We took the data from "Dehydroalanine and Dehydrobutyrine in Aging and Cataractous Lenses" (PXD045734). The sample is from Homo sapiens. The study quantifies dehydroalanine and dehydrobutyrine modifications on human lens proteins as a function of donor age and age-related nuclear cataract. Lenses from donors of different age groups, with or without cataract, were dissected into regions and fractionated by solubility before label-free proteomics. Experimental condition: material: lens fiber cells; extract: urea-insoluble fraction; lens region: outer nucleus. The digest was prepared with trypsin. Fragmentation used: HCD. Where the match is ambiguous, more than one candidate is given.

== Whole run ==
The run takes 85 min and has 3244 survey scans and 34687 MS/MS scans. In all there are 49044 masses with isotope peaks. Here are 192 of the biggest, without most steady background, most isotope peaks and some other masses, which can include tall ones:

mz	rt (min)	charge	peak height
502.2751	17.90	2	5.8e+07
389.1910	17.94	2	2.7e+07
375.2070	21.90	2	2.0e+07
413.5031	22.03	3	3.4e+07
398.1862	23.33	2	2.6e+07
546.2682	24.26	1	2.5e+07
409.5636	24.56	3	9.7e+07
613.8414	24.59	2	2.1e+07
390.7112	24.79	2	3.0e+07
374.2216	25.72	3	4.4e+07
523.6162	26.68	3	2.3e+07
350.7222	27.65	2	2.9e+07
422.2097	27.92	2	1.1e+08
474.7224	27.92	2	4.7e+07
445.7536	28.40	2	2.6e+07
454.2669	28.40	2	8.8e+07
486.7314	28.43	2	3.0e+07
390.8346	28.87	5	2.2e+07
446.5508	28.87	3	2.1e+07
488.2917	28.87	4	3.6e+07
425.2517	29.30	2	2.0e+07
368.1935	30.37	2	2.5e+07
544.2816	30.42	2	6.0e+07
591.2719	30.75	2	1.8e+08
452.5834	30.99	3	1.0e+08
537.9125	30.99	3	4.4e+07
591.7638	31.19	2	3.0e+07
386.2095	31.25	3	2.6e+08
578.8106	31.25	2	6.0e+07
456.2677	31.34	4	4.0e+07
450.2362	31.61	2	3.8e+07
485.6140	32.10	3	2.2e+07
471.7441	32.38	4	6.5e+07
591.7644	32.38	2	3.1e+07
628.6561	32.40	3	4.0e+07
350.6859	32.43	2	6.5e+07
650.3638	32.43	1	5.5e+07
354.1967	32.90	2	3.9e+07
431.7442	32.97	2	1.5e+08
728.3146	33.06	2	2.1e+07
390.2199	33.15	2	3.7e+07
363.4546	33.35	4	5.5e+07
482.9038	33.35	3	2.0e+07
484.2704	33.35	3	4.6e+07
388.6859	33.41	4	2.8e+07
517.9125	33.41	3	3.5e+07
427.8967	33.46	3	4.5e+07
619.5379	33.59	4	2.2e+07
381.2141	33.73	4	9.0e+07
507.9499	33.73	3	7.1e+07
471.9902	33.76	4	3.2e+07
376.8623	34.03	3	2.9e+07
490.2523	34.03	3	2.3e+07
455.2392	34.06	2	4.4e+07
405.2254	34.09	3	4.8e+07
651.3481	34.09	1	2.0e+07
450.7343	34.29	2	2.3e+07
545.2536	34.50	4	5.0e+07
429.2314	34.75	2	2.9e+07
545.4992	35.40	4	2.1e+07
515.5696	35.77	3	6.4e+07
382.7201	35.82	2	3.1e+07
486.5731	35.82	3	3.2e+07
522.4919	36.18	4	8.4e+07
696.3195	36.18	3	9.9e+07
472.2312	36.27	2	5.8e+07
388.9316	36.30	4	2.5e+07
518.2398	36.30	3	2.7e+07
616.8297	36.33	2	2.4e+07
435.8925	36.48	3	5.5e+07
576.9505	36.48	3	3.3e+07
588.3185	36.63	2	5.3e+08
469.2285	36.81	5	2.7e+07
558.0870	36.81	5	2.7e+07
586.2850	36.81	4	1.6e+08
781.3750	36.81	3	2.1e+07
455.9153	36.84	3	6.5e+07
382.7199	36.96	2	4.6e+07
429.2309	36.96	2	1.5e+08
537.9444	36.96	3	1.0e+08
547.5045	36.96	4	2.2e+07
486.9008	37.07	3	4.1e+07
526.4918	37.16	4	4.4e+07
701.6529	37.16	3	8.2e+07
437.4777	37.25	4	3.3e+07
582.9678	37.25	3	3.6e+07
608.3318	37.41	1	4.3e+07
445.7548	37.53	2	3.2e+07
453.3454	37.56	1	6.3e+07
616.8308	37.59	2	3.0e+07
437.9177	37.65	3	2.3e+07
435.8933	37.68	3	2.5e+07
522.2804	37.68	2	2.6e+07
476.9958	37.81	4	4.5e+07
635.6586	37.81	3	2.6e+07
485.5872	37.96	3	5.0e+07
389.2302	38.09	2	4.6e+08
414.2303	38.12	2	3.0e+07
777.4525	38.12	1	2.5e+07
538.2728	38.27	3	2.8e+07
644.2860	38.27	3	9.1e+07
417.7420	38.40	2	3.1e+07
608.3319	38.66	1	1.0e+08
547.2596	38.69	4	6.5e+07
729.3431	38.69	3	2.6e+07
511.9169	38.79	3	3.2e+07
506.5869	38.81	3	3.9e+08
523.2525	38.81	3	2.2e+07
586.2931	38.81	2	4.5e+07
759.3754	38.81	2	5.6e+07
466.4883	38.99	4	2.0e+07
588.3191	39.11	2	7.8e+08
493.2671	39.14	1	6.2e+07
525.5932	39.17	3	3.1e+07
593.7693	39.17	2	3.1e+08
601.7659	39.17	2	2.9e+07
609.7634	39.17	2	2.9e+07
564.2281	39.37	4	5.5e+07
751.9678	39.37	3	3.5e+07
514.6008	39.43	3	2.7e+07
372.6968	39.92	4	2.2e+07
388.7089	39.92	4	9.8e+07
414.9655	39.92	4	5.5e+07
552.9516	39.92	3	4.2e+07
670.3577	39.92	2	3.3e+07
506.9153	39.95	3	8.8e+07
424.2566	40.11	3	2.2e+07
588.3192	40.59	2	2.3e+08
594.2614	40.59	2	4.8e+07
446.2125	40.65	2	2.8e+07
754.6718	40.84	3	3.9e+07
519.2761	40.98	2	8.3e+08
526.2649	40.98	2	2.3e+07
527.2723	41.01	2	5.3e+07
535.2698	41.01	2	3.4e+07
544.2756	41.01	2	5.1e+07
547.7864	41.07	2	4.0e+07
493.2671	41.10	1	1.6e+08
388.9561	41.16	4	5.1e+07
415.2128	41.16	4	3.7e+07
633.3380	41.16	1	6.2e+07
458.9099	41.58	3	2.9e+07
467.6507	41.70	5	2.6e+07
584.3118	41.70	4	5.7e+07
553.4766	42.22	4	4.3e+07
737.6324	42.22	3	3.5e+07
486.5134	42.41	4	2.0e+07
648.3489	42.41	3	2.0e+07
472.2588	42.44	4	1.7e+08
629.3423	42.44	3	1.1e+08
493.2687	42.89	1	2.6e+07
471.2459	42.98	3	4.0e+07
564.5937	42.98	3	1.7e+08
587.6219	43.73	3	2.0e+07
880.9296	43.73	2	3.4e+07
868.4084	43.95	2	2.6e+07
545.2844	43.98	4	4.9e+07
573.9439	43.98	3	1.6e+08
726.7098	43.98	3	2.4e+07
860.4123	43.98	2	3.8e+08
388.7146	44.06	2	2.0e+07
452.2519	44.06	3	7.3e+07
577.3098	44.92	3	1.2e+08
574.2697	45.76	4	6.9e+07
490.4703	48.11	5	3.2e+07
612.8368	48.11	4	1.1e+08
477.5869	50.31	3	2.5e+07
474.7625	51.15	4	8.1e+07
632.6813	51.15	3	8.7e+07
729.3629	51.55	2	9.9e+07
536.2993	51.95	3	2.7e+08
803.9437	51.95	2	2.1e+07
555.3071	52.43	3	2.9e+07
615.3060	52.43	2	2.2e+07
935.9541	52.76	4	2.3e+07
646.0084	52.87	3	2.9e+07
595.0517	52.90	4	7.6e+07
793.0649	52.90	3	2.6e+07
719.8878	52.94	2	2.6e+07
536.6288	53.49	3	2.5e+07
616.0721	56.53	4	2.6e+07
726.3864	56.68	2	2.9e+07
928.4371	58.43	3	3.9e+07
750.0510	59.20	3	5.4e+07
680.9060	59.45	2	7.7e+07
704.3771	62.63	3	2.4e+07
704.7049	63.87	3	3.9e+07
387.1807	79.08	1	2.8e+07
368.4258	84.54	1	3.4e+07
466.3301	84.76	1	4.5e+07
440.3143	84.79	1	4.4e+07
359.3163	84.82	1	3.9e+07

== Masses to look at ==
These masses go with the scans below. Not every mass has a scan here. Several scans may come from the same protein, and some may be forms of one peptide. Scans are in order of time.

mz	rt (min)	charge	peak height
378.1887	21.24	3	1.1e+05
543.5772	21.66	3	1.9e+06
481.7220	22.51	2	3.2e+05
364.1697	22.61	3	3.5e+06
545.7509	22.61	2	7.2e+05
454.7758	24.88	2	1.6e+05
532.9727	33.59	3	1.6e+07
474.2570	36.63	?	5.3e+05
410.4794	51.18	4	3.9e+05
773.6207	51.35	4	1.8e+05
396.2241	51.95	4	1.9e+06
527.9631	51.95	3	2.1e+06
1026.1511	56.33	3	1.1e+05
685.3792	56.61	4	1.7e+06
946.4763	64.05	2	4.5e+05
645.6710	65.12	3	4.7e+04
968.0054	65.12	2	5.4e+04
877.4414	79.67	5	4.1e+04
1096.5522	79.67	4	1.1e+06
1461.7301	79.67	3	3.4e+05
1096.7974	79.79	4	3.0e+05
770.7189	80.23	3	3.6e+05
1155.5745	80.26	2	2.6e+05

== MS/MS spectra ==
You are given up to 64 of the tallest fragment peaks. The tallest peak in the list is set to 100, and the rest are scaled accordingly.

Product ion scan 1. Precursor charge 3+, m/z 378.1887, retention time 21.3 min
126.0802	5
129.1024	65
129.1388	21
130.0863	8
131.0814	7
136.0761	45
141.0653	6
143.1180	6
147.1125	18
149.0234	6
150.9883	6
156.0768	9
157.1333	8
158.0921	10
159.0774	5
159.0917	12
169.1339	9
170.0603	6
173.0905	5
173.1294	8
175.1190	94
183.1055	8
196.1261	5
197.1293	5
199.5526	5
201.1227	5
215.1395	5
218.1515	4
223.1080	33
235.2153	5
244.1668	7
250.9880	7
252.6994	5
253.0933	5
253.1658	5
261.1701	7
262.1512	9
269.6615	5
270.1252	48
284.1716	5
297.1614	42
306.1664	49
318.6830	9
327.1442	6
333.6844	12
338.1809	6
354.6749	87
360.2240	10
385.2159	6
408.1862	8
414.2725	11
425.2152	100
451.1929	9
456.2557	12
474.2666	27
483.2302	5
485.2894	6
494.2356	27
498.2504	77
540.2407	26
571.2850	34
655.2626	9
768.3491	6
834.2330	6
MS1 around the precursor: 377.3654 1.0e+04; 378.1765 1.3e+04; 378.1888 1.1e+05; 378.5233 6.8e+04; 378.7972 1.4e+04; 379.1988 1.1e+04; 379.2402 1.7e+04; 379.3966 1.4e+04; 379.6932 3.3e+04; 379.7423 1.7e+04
Ions assigned: {"175.1190": "y1 +R", "338.1809": "y2 +Y", "425.2152": "y3 +S", "540.2407": "y4 +D", "655.2626": "y5 +N[Deamidated]", "768.3491": "y6 +L", "498.2504": "y8++ +AR", "183.1055": "b3++ +HAR", "297.1614": "b5++ +LN[Deamidated]", "354.6749": "b6++ +D", "158.0921": "y1-NH3", "408.1862": "y3-NH3", "456.2557": "internal-ARLN[Deamidated]", "136.0761": "imm Y"}
Candidate: HARLN[Deamidated]DSYR
Assignment confidence: secure, 98%
Alternatives: none
Source protein: Spectrin alpha chain, non-erythrocytic 1 (SPTAN1, Q13813)

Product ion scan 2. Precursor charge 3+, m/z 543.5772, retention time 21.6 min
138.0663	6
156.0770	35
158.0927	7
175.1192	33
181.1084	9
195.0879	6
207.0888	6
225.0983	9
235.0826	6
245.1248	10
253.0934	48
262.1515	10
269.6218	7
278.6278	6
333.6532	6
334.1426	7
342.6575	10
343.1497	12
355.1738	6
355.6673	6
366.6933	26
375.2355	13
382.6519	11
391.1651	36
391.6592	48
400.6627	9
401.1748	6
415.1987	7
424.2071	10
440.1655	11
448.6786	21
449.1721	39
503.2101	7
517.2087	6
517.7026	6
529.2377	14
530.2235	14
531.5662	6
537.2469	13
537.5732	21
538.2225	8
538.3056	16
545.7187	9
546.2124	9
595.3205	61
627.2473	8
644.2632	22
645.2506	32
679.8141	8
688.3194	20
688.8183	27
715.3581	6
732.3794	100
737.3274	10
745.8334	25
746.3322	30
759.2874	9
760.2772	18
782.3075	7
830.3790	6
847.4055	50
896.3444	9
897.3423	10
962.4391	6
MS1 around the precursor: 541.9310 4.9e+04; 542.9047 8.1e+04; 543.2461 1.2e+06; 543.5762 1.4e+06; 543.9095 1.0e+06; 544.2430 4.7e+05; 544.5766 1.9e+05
Ions assigned: {"175.1192": "y1 +R", "262.1515": "y2 +S", "375.2355": "y3 +I", "595.3205": "y5 +GY", "732.3794": "y6 +H", "366.6933": "y6++", "847.4055": "y7 +D", "424.2071": "y7++", "962.4391": "y8 +D", "688.3194": "y11++ +ERQ", "745.8334": "y12++ +N[Deamidated]", "253.0934": "b2 +HN[Deamidated]", "269.6218": "b4++ +ER", "333.6532": "b5++ +Q", "391.1651": "b6++ +D", "896.3444": "b7 +D", "448.6786": "b7++", "517.2087": "b8++ +H", "545.7187": "b9++ +G", "627.2473": "b10++ +Y", "158.0927": "y1-NH3", "245.1248": "y2-NH3", "715.3581": "y6-NH3", "830.3790": "y7-NH3", "415.1987": "y7-H2O++", "679.8141": "y11-NH3++", "737.3274": "y12-NH3++", "235.0826": "b2-H2O", "382.6519": "b6-NH3++", "440.1655": "b7-NH3++", "225.0983": "a2", "537.2469": "precursor-H2O+++", "537.5732": "precursor-NH3+++", "195.0879": "internal-HG", "529.2377": "internal-N[Deamidated]ERQ", "688.8183": "y11++ iso1", "746.3322": "y12++ iso1", "897.3423": "b7 iso1"}
Candidate: HN[Deamidated]ERQDDHGYISR via the M+1 peak
Assignment confidence: favoured, 65%
Alternatives: HN[Deamidated]ERQ[Deamidated]DDHGYISR, outside chance, 25%
The extra dalton could be deamidation or an isotope peak.
Source protein: Alpha-crystallin A chain (CRYAA, P02489)

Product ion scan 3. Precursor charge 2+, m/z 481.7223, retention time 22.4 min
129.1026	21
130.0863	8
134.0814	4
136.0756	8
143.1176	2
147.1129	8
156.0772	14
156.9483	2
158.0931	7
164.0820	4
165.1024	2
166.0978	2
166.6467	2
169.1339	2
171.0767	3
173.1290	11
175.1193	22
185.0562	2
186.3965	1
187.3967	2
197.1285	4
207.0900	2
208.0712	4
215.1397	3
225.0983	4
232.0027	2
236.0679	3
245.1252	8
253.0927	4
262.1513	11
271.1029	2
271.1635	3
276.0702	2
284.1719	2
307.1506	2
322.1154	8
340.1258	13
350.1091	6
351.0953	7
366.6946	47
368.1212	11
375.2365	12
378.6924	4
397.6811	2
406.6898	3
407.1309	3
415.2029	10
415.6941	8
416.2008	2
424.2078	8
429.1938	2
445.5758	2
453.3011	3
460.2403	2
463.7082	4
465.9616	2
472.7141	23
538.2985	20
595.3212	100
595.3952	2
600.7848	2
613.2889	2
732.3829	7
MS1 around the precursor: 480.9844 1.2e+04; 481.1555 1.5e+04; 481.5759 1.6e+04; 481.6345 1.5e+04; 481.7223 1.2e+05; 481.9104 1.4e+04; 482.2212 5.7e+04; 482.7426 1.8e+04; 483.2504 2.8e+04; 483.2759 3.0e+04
Ions assigned: {"175.1193": "y1 +R", "262.1513": "y2 +S", "375.2365": "y3 +I", "538.2985": "y4 +Y", "595.3212": "y5 +G", "732.3829": "y6 +H", "366.6946": "y6++", "424.2078": "y7++ +D", "368.1212": "b3 +DDH", "158.0931": "y1-NH3", "245.1252": "y2-NH3", "415.2029": "y7-H2O++", "415.6941": "y7-NH3++", "350.1091": "b3-H2O", "407.1309": "b4-H2O", "340.1258": "a3", "472.7141": "precursor-H2O++", "225.0983": "internal-DH-CO", "253.0927": "internal-DH", "136.0756": "imm Y"}
Candidate: DDHGYISR
Assignment confidence: secure, 99%
Alternatives: none
Source protein: Alpha-crystallin A chain (CRYAA, P02489)

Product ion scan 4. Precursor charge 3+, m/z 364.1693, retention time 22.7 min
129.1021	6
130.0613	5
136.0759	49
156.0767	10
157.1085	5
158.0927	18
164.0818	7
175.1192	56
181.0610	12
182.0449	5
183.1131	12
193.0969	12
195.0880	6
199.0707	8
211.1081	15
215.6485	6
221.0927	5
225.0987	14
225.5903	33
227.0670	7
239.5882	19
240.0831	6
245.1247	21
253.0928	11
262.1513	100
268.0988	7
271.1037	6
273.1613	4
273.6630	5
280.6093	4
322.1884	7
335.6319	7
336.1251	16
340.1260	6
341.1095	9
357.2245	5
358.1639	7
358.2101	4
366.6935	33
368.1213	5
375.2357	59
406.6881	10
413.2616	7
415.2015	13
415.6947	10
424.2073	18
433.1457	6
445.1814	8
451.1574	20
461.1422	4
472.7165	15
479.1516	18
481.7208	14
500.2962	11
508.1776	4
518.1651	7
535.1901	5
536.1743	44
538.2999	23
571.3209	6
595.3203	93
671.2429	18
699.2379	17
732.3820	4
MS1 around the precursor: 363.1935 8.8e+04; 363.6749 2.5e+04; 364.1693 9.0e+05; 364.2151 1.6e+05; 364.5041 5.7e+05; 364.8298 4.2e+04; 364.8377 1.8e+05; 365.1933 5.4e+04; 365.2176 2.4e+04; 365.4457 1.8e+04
Against scan 3, the neutral mass is about 128.06 Da heavier. Recurring here: scan 3's y1, y2, y3, y4, y5, y6, y6++ and y7++.
Ions assigned: {"175.1192": "y1 +R", "262.1513": "y2 +S", "375.2357": "y3 +I", "538.2999": "y4 +Y", "595.3203": "y5 +G", "732.3820": "y6 +H", "366.6935": "y6++", "424.2073": "y7++ +D", "481.7208": "y8++ +D", "157.1085": "y1-H2O", "158.0927": "y1-NH3", "245.1247": "y2-NH3", "357.2245": "y3-H2O", "358.2101": "y3-NH3", "415.2015": "y7-H2O++", "415.6947": "y7-NH3++", "472.7165": "y8-H2O++", "227.0670": "b2-NH3", "341.1095": "b3-H2O", "479.1516": "b4-NH3", "239.5882": "b4-H2O++", "240.0831": "b4-NH3++", "535.1901": "b5-H2O", "536.1743": "b5-NH3", "268.0988": "b5-H2O++", "699.2379": "b6-NH3", "358.1639": "precursor-H2O+++", "193.0969": "internal-GY-CO", "195.0880": "internal-HG", "221.0927": "internal-GY", "225.0987": "internal-DH-CO", "253.0928": "internal-DH", "368.1213": "internal-DDH", "136.0759": "imm Y"}
Candidate: QDDHGYISR
Assignment confidence: secure, 99%
Alternatives: none
Source protein: Alpha-crystallin A chain (CRYAA, P02489)

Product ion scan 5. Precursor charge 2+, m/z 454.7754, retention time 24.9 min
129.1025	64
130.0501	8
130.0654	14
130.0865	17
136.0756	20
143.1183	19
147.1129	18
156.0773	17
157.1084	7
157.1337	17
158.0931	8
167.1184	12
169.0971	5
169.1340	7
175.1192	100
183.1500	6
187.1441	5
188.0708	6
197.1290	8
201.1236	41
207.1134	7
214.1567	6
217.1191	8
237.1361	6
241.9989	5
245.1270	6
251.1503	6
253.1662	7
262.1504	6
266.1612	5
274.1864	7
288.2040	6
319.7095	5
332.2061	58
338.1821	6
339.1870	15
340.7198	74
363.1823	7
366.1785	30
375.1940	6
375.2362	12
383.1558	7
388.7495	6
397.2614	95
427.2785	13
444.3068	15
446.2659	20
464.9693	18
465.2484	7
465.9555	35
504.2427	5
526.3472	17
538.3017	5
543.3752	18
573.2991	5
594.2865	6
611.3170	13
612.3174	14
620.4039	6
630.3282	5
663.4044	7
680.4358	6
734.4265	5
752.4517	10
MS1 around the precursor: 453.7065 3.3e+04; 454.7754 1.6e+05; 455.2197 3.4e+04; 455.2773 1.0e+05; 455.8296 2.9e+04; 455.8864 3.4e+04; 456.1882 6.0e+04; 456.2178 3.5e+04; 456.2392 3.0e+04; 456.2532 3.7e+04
Ions assigned: {"175.1192": "y1 +R", "444.3068": "y3 +IR", "543.3752": "y4 +V", "680.4358": "y5 +H", "340.7198": "y5++", "397.2614": "y6++ +I", "366.1785": "b3 +N[Deamidated]IH", "465.2484": "b4 +V", "734.4265": "b6 +IR", "157.1084": "y1-H2O", "158.0931": "y1-NH3", "427.2785": "y3-NH3", "526.3472": "y4-NH3", "663.4044": "y5-NH3", "332.2061": "y5-NH3++", "388.7495": "y6-NH3++", "201.1236": "a2", "338.1821": "a3", "446.2659": "precursor-NH3++", "237.1361": "internal-HV", "251.1503": "internal-IH"}
Candidate: N[Deamidated]IHVIRR
Assignment confidence: probable, 95%
Alternatives: none
Source protein: Glutathione synthetase (GSS, P48637)

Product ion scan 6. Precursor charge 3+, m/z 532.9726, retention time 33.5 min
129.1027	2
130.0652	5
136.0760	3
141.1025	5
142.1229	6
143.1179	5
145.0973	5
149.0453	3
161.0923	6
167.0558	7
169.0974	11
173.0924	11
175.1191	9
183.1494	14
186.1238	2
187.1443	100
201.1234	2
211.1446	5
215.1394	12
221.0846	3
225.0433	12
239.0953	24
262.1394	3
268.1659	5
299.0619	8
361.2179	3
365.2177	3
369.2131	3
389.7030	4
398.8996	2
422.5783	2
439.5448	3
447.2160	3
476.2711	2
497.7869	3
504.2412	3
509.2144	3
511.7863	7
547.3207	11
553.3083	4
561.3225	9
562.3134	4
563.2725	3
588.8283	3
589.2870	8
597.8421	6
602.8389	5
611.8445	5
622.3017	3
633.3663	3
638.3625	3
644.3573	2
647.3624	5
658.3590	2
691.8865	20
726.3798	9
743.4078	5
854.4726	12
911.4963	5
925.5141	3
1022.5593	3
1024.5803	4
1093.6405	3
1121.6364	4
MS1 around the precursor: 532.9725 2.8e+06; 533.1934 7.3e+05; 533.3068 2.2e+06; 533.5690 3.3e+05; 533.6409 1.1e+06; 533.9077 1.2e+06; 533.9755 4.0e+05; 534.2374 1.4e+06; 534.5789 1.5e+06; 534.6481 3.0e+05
Ions assigned: {"175.1191": "y1 +R", "547.3207": "y5", "854.4726": "b8", "476.2711": "b9++ +P", "1121.6364": "b11 +VA", "561.3225": "b11++", "611.8445": "b12++ +T", "602.8389": "b12-H2O++", "1093.6405": "a11"}
Candidate: H[Oxidation]FLLRGGGPVATLSR
Assignment confidence: outside chance, 35%
Alternatives: none
Source protein: Splicing regulator ARVCF (ARVCF, O00192), if the peptide is right

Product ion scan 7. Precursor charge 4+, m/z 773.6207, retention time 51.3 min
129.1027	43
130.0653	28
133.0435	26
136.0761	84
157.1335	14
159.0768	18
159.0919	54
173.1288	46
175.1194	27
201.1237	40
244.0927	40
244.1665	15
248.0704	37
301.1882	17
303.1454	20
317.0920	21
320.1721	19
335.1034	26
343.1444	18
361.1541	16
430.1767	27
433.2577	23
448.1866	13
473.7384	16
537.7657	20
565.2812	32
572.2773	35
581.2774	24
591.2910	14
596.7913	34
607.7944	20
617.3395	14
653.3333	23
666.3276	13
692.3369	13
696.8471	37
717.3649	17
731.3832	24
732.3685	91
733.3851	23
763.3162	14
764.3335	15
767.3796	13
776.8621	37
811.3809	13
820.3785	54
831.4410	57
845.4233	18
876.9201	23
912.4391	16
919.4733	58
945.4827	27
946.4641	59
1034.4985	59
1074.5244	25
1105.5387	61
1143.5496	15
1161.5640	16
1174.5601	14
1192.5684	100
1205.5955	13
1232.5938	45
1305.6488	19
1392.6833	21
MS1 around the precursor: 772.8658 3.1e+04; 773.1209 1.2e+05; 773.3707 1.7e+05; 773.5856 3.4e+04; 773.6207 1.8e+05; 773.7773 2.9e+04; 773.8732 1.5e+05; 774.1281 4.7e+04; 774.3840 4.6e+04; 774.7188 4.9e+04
Ions assigned: {"244.1665": "y2 +PK", "301.1882": "y3 +G", "320.1721": "b2 +YR", "433.2577": "b3 +L", "617.3395": "b5 +PS", "732.3685": "b6 +N[Deamidated]", "831.4410": "b7 +V", "946.4641": "b8 +D", "473.7384": "b8++", "1074.5244": "b9 +Q", "537.7657": "b9++", "1161.5640": "b10 +S", "581.2774": "b10++", "1232.5938": "b11 +A", "129.1027": "y1-H2O", "303.1454": "b2-NH3", "1143.5496": "b10-H2O", "572.2773": "b10-H2O++", "607.7944": "b11-H2O++", "244.0927": "internal-ADG", "317.0920": "internal-SC[Carbamidomethyl]S-H2O", "335.1034": "internal-SC[Carbamidomethyl]S", "343.1444": "internal-LSC[Carbamidomethyl]-H2O", "361.1541": "internal-LSC[Carbamidomethyl]", "448.1866": "internal-LSC[Carbamidomethyl]S", "133.0435": "imm C(cam)", "136.0761": "imm Y"}
Candidate: YRLPSN[Deamidated]VDQSALSC[Carbamidomethyl]SLSADGM[Oxidation]LTFC[Carbamidomethyl]GPK
Assignment confidence: probable, 90%
Alternatives: none
Source protein: Alpha-crystallin A chain (CRYAA, P02489)

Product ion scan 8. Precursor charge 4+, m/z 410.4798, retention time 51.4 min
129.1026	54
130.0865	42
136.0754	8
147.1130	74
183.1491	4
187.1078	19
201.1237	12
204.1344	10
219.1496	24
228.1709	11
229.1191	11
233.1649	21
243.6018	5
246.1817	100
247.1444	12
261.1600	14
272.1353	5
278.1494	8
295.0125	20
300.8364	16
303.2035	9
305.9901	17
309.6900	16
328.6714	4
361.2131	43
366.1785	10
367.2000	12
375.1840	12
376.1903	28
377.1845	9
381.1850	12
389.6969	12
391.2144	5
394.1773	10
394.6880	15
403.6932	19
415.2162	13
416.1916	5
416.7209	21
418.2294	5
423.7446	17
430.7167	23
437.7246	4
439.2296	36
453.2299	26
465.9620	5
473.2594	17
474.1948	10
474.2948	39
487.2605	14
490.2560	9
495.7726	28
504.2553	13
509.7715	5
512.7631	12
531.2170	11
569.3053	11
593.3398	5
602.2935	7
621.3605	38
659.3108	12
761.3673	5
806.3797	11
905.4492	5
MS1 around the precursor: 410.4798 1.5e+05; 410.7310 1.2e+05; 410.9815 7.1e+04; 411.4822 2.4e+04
Ions assigned: {"147.1130": "y1 +K", "246.1817": "y2 +V", "361.2131": "y3 +D", "474.2948": "y4 +L", "621.3605": "y5 +F", "416.1916": "b3 +[Carbamidomethyl]-SDR", "531.2170": "b4 +D", "659.3108": "b5 +K", "806.3797": "b6 +F", "403.6932": "b6++", "905.4492": "b7 +V", "453.2299": "b7++", "509.7715": "b8++ +I", "129.1026": "y1-H2O", "130.0865": "y1-NH3", "228.1709": "y2-H2O", "394.6880": "b6-H2O++", "376.1903": "internal-FLD"}
Candidate: [Carbamidomethyl]-SDRDKFVIFLDVK
Assignment confidence: uncertain, 45%
Alternatives: SD[Carbamidomethyl]RDKFVIFLDVK, outside chance, 10%; SDRDK[Carbamidomethyl]FVIFLDVK, outside chance, 10%
Too few site-determining ions to place the modification firmly.
Source protein: Alpha-crystallin A chain (CRYAA, P02489), if the peptide is right

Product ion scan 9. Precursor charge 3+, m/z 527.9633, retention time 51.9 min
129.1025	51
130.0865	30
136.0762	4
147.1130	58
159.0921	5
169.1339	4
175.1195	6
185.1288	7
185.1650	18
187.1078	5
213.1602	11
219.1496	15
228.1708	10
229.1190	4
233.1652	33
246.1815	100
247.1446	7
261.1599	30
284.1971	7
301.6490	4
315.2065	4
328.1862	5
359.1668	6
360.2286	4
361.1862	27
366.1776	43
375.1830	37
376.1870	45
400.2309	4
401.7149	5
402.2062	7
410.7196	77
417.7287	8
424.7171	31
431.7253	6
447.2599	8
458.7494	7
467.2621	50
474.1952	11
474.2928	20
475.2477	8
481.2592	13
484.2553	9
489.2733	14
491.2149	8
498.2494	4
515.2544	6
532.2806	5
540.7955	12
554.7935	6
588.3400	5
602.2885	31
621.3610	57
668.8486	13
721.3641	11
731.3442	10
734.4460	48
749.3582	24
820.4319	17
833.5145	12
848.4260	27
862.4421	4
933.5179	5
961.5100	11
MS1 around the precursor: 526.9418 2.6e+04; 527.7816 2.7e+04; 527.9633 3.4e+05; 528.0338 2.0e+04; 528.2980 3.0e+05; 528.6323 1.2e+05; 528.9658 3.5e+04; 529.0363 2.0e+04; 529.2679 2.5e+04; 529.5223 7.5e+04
Ions assigned: {"147.1130": "y1 +K", "246.1815": "y2 +V", "474.2928": "y4 +LD", "621.3610": "y5 +F", "734.4460": "y6 +I", "833.5145": "y7 +V", "359.1668": "b3 +SDR", "474.1952": "b4 +D", "602.2885": "b5 +K", "301.6490": "b5++", "749.3582": "b6 +F", "375.1830": "b6++", "848.4260": "b7 +V", "424.7171": "b7++", "961.5100": "b8 +I", "481.2592": "b8++", "554.7935": "b9++ +F", "668.8486": "b11++ +LD", "129.1025": "y1-H2O", "130.0865": "y1-NH3", "228.1708": "y2-H2O", "731.3442": "b6-H2O", "366.1776": "b6-H2O++", "721.3641": "a6", "820.4319": "a7", "933.5179": "a8", "185.1650": "internal-VI-CO", "213.1602": "internal-VI", "219.1496": "internal-FV-CO", "229.1190": "internal-LD", "233.1652": "internal-IF-CO", "247.1446": "internal-FV", "261.1599": "internal-IF", "328.1862": "internal-LDV", "360.2286": "internal-FVI", "376.1870": "internal-FLD", "400.2309": "internal-RDK", "489.2733": "internal-IFLD", "515.2544": "internal-DRDK"}
Candidate: SDRDKFVIFLDVK
Assignment confidence: secure, 99%
Alternatives: none
Source protein: Alpha-crystallin A chain (CRYAA, P02489)

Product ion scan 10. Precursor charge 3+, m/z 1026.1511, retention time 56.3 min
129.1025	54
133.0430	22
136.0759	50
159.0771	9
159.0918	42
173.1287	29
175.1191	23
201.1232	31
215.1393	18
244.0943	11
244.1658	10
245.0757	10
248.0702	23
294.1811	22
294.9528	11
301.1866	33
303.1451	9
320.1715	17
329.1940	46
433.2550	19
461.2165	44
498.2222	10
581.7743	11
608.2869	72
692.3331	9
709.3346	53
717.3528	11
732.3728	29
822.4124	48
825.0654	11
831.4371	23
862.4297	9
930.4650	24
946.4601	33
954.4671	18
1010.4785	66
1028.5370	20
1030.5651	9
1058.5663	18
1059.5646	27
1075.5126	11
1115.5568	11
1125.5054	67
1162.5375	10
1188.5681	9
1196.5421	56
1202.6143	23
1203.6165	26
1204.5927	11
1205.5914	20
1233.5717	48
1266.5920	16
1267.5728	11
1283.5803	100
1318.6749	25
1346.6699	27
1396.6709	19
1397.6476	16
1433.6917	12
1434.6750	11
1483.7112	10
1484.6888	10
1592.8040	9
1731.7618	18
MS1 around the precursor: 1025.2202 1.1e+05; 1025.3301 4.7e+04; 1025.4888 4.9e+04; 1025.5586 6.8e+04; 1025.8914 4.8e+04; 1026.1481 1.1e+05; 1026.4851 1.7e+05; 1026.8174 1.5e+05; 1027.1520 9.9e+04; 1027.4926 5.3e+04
Relative to scan 7, this peptide measures about 15.02 Da lighter. Recurring here: scan 7's b2, b3, b6, b7, b8, y2 and y3.
Ions assigned: {"244.1658": "y2 +PK", "301.1866": "y3 +G", "461.2165": "y4 +C[Carbamidomethyl]", "608.2869": "y5 +F", "709.3346": "y6 +T", "822.4124": "y7 +L", "1010.4785": "y9 +GM", "1125.5054": "y10 +D", "1196.5421": "y11 +A", "1283.5803": "y12 +S", "1396.6709": "y13 +L", "1483.7112": "y14 +S", "320.1715": "b2 +YR", "433.2550": "b3 +L", "732.3728": "b6 +PSN[Deamidated]", "831.4371": "b7 +V", "946.4601": "b8 +D", "1075.5126": "b9 +Q[Deamidated]", "1162.5375": "b10 +S", "581.7743": "b10++", "1233.5717": "b11 +A", "1346.6699": "b12 +L", "1433.6917": "b13 +S", "717.3528": "b13++", "129.1025": "y1-H2O", "303.1451": "b2-NH3", "159.0771": "internal-SA", "173.1287": "internal-LS-CO", "201.1232": "internal-LS", "215.1393": "internal-LT", "244.0943": "internal-ADG", "245.0757": "internal-DQ[Deamidated]", "248.0702": "internal-SC[Carbamidomethyl]", "133.0430": "imm C(cam)", "136.0759": "imm Y"}
Candidate: YRLPSN[Deamidated]VDQ[Deamidated]SALSC[Carbamidomethyl]SLSADGMLTFC[Carbamidomethyl]GPK
Assignment confidence: probable, 95%
Alternatives: none
Source protein: Alpha-crystallin A chain (CRYAA, P02489)

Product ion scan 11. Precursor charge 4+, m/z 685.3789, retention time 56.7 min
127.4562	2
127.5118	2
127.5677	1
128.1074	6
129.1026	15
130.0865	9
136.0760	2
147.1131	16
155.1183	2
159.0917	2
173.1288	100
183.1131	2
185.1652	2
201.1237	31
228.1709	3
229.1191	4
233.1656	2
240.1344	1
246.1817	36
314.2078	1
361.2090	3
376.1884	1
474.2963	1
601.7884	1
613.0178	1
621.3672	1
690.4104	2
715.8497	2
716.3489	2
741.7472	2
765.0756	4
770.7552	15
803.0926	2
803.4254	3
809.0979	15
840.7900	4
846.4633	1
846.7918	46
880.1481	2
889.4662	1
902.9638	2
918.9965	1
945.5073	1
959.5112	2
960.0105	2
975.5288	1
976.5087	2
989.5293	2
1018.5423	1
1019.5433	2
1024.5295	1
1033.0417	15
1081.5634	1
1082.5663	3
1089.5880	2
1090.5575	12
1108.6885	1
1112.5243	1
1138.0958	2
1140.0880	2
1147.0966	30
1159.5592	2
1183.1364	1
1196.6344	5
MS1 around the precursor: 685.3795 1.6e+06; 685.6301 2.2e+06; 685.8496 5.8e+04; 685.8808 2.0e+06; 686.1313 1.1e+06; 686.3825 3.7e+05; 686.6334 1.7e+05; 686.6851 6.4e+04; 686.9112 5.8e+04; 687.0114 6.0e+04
Compared with scan 9, the neutral mass is about 1156.62 Da heavier. Recurring here: that scan's y1, y2, y4 and y5.
Ions assigned: {"147.1131": "y1 +K", "246.1817": "y2 +V", "361.2090": "y3 +D", "474.2963": "y4 +L", "621.3672": "y5 +F", "1108.6885": "y9", "690.4104": "y11++ +RD", "613.0178": "y15+++", "741.7472": "y19+++", "770.7552": "y20+++ +S", "809.0979": "y21+++ +D", "846.7918": "y22+++ +L", "201.1237": "b2 +TV", "314.2078": "b3 +L", "129.1026": "y1-H2O", "130.0865": "y1-NH3", "228.1709": "y2-H2O", "1018.5423": "y17-NH3++", "183.1131": "b2-H2O", "173.1288": "a2", "229.1191": "internal-LD", "376.1884": "internal-FLD"}
Candidate: TVLDSGISEVRSDRDKFVIFLDVK
Assignment confidence: secure, 99%
Alternatives: none
Source protein: Alpha-crystallin A chain (CRYAA, P02489)

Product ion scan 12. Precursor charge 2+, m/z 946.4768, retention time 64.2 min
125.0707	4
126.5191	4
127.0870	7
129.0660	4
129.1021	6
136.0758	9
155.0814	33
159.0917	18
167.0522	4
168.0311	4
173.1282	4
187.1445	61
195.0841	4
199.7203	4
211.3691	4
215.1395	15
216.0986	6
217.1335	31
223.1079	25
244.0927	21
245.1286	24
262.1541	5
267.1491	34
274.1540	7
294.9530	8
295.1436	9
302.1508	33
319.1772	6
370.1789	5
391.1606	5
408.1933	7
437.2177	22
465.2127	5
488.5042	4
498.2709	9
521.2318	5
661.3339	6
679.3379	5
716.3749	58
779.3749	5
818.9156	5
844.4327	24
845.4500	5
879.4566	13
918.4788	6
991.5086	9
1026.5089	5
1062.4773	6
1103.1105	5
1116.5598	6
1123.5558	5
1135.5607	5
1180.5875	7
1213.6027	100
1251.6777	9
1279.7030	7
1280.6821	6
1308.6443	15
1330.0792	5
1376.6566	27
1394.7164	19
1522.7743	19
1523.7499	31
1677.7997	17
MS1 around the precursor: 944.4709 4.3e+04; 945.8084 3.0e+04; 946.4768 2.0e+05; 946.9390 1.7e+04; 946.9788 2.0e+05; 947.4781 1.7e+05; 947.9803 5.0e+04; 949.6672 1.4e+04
Ions assigned: {"223.1079": "y2 +FG", "370.1789": "y3 +F", "1116.5598": "y9", "1213.6027": "y10 +P", "1376.6566": "y11 +Y", "1523.7499": "y12 +F", "1677.7997": "y14 +GP", "215.1395": "b2 +TL", "679.3379": "b6", "1279.7030": "b11", "1394.7164": "b12 +D", "1522.7743": "b13 +Q", "498.2709": "b5-H2O", "661.3339": "b6-H2O", "187.1445": "a2", "127.0870": "internal-GP-CO", "155.0814": "internal-GP", "216.0986": "internal-DQ-CO", "217.1335": "internal-PF-CO", "244.0927": "internal-DQ", "245.1286": "internal-PF", "267.1491": "internal-FF-CO", "295.1436": "internal-FF", "302.1508": "internal-GPF", "391.1606": "internal-FDQ", "408.1933": "internal-PFY", "465.2127": "internal-GPFY", "716.3749": "internal-PSRLFD", "136.0758": "imm Y"}
Candidate: TLGPFYPSRLFDQFFG
Assignment confidence: secure, 99%
Alternatives: none
Source protein: Alpha-crystallin A chain (CRYAA, P02489)

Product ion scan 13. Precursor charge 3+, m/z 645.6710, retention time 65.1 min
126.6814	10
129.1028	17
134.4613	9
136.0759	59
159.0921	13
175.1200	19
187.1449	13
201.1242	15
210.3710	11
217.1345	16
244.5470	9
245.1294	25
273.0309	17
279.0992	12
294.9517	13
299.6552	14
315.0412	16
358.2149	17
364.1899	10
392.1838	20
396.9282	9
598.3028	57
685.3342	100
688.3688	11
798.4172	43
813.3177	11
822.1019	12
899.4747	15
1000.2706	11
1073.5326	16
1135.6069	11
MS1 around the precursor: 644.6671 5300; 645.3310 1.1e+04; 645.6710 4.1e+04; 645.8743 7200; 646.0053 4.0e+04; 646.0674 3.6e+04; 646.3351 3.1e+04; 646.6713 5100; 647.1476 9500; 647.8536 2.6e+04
Ions assigned: {"175.1200": "y1 +R", "598.3028": "y4 +PYY", "299.6552": "y4++", "685.3342": "y5 +S", "798.4172": "y6 +I", "899.4747": "y7 +T", "1073.5326": "y9 +SS", "279.0992": "b2 +YD", "392.1838": "b3 +L", "364.1899": "a3", "201.1242": "internal-LS", "217.1345": "internal-PF-CO", "245.1294": "internal-PF", "358.2149": "internal-LPF", "136.0759": "imm Y"}
Candidate: YDLLPFLSSTISPYYR
Assignment confidence: secure, 99%
Alternatives: none
Source protein: Alpha-crystallin A chain (CRYAA, P02489)

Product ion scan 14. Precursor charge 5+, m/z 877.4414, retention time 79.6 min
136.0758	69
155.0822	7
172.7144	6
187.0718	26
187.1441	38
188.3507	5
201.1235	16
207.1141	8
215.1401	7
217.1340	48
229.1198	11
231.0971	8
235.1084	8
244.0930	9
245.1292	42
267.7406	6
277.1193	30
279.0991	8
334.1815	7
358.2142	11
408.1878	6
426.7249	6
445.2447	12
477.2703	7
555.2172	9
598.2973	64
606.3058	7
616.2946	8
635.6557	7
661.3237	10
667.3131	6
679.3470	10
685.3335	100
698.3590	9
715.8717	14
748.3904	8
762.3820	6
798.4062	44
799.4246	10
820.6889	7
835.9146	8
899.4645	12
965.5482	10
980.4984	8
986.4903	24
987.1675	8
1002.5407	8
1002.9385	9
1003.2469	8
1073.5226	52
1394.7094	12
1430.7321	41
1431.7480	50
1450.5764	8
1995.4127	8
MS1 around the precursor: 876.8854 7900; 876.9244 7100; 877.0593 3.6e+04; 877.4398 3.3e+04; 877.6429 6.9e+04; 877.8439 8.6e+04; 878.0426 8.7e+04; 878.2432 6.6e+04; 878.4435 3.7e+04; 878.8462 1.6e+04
Against scan 13, this peptide measures about 2448.18 Da heavier. The peaks in common include scan 13's y4, y5, y6, y7 and y9.
Ions assigned: {"598.2973": "y4", "685.3335": "y5 +S", "798.4062": "y6 +I", "899.4645": "y7 +T", "986.4903": "y8 +S", "1073.5226": "y9 +S", "1430.7321": "y12 +PFL", "715.8717": "y12++", "215.1401": "b2 +TL", "679.3470": "b6", "1394.7094": "b12", "667.3131": "y5-H2O", "661.3237": "b6-H2O", "187.1441": "a2", "155.0822": "internal-GP", "187.0718": "internal-GE", "201.1235": "internal-LS", "217.1340": "internal-PF-CO", "229.1198": "internal-DL", "244.0930": "internal-DQ", "245.1292": "internal-PF", "277.1193": "internal-FE", "279.0991": "internal-YD", "358.2142": "internal-LPF", "445.2447": "internal-PFLS", "136.0758": "imm Y"}
Candidate: TLGPFYPSRLFDQFFGEGLFEYDLLPFLSSTISPYYR
Assignment confidence: probable, 90%
Alternatives: none
Source protein: Alpha-crystallin A chain (CRYAA, P02489)

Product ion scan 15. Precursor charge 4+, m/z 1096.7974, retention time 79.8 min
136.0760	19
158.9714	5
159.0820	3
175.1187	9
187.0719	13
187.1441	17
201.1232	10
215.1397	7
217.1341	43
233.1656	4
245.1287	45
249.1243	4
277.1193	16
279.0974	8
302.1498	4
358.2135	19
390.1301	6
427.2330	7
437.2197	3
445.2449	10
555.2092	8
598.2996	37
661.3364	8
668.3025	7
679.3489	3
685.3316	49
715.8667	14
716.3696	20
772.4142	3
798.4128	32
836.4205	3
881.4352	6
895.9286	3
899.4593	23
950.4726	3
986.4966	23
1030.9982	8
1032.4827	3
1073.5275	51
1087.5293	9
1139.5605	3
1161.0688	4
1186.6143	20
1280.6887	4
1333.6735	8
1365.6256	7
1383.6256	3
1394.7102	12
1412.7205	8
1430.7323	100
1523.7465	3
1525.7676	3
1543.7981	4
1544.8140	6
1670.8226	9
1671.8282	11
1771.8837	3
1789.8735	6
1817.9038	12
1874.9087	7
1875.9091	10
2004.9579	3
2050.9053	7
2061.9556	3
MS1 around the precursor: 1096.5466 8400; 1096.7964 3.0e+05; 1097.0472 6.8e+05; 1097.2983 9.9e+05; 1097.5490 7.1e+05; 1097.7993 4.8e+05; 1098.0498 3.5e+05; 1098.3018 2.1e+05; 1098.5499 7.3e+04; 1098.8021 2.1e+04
Compared with scan 14, this peptide measures about 0.99 Da heavier. Recurring here: scan 14's y4, y5, y6, y7, y8, y9, y12 and y12++.
Ions assigned: {"175.1187": "y1 +R", "598.2996": "y4 +PYY", "685.3316": "y5 +S", "798.4128": "y6 +I", "899.4593": "y7 +T", "986.4966": "y8 +S", "1073.5275": "y9 +S", "1186.6143": "y10 +L", "1333.6735": "y11 +F", "1430.7323": "y12 +P", "715.8667": "y12++", "1543.7981": "y13 +L", "772.4142": "y13++", "215.1397": "b2 +TL", "679.3489": "b6", "1394.7102": "b12", "1523.7465": "b13 +Q[Deamidated]", "1670.8226": "b14 +F", "1817.9038": "b15 +F", "1874.9087": "b16 +G", "1030.9982": "b18++ +EG", "1087.5293": "b19++ +L", "1161.0688": "b20++ +F", "668.3025": "y5-NH3", "1412.7205": "y12-H2O", "661.3364": "b6-H2O", "187.1441": "a2", "187.0719": "internal-GE", "201.1232": "internal-LS", "217.1341": "internal-PF-CO", "245.1287": "internal-PF", "249.1243": "internal-Q[Deamidated]F-CO", "277.1193": "internal-Q[Deamidated]F", "279.0974": "internal-YD", "302.1498": "internal-GPF", "358.2135": "internal-LPF", "445.2449": "internal-PFLS", "555.2092": "internal-FEYD", "716.3696": "internal-PSRLFD", "136.0760": "imm Y", "1544.8140": "y13 iso1", "1671.8282": "b14 iso1", "1875.9091": "b16 iso1"}
Candidate: TLGPFYPSRLFDQ[Deamidated]FFGEGLFEYDLLPFLSSTISPYYR
Assignment confidence: secure, 98%
Alternatives: none
Source protein: Alpha-crystallin A chain (CRYAA, P02489)

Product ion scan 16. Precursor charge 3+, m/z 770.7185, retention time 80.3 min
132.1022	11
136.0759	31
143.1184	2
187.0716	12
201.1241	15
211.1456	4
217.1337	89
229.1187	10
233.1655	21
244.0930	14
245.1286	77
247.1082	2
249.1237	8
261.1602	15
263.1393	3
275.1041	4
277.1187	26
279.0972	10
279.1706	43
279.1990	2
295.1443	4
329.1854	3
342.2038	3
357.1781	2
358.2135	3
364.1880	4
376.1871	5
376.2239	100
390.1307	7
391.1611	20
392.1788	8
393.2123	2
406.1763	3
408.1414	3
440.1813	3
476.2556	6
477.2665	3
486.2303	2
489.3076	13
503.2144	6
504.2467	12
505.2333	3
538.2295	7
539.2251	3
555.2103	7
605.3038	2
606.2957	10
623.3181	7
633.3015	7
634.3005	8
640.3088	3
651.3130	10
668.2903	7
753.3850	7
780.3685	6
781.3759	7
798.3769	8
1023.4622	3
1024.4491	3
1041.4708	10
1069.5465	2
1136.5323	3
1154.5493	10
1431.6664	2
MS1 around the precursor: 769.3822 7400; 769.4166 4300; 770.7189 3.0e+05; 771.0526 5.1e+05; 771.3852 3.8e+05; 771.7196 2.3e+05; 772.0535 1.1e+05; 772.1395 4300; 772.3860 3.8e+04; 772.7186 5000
Ions assigned: {"132.1022": "y1 +L", "279.1706": "y2 +F", "376.2239": "y3 +P", "489.3076": "y4 +L", "261.1602": "b2 +LF", "376.1871": "b3 +D", "504.2467": "b4 +Q", "651.3130": "b5 +F", "798.3769": "b6 +F", "1041.4708": "b9 +GEG", "1154.5493": "b10 +L", "358.2135": "y3-H2O", "486.2303": "b4-H2O", "633.3015": "b5-H2O", "780.3685": "b6-H2O", "1023.4622": "b9-H2O", "1024.4491": "b9-NH3", "1136.5323": "b10-H2O", "233.1655": "a2", "623.3181": "a5", "187.0716": "internal-GE", "201.1241": "internal-DL-CO", "211.1456": "internal-LP", "217.1337": "internal-PF-CO", "229.1187": "internal-DL", "244.0930": "internal-DQ", "245.1286": "internal-PF", "249.1237": "internal-FE-CO", "277.1187": "internal-FE", "279.0972": "internal-YD", "295.1443": "internal-FF", "342.2038": "internal-DLL", "357.1781": "internal-GEGL", "390.1307": "internal-EYD-H2O", "391.1611": "internal-FDQ", "392.1788": "internal-YDL", "408.1414": "internal-EYD", "440.1813": "internal-FEY", "538.2295": "internal-FDQF", "555.2103": "internal-FEYD", "136.0759": "imm Y"}
Candidate: LFDQFFGEGLFEYDLLPFL
Assignment confidence: secure, 99%
Alternatives: none
Source protein: Alpha-crystallin A chain (CRYAA, P02489)

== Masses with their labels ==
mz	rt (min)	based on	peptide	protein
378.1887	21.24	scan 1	HARLN[Deamidated]DSYR	SPTAN1
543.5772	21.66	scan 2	HN[Deamidated]ERQDDHGYISR via the M+1 peak (uncertain)	CRYAA
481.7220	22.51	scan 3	DDHGYISR	CRYAA
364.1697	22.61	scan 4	QDDHGYISR	CRYAA
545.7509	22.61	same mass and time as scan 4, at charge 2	QDDHGYISR	CRYAA
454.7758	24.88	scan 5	N[Deamidated]IHVIRR	GSS
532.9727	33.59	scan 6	H[Oxidation]FLLRGGGPVATLSR (only a guess)	ARVCF, if the peptide is right
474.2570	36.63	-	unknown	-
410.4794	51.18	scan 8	[Carbamidomethyl]-SDRDKFVIFLDVK (only a guess)	CRYAA, if the peptide is right
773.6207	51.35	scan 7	YRLPSN[Deamidated]VDQSALSC[Carbamidomethyl]SLSADGM[Oxidation]LTFC[Carbamidomethyl]GPK	CRYAA
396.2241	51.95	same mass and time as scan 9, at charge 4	SDRDKFVIFLDVK	CRYAA
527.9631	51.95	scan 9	SDRDKFVIFLDVK	CRYAA
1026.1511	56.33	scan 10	YRLPSN[Deamidated]VDQ[Deamidated]SALSC[Carbamidomethyl]SLSADGMLTFC[Carbamidomethyl]GPK	CRYAA
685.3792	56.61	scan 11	TVLDSGISEVRSDRDKFVIFLDVK	CRYAA
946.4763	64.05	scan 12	TLGPFYPSRLFDQFFG	CRYAA
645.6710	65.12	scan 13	YDLLPFLSSTISPYYR	CRYAA
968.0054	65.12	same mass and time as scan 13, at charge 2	YDLLPFLSSTISPYYR	CRYAA
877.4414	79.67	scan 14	TLGPFYPSRLFDQFFGEGLFEYDLLPFLSSTISPYYR	CRYAA
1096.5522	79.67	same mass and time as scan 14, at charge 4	TLGPFYPSRLFDQFFGEGLFEYDLLPFLSSTISPYYR	CRYAA
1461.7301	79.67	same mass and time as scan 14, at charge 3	TLGPFYPSRLFDQFFGEGLFEYDLLPFLSSTISPYYR	CRYAA
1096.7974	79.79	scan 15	TLGPFYPSRLFDQ[Deamidated]FFGEGLFEYDLLPFLSSTISPYYR	CRYAA
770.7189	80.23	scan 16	LFDQFFGEGLFEYDLLPFL	CRYAA
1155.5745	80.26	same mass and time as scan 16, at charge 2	LFDQFFGEGLFEYDLLPFL	CRYAA

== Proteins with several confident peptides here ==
- Scans 2, 3, 4, 7, 9, 10, 11, 12, 13, 14, 15 and 16: 10 peptides of Alpha-crystallin A chain (CRYAA, P02489). These scans cover residues 13-49, 55-78, 100-112 and 118-145 of its 173 residues. Scan 8 may belong here too.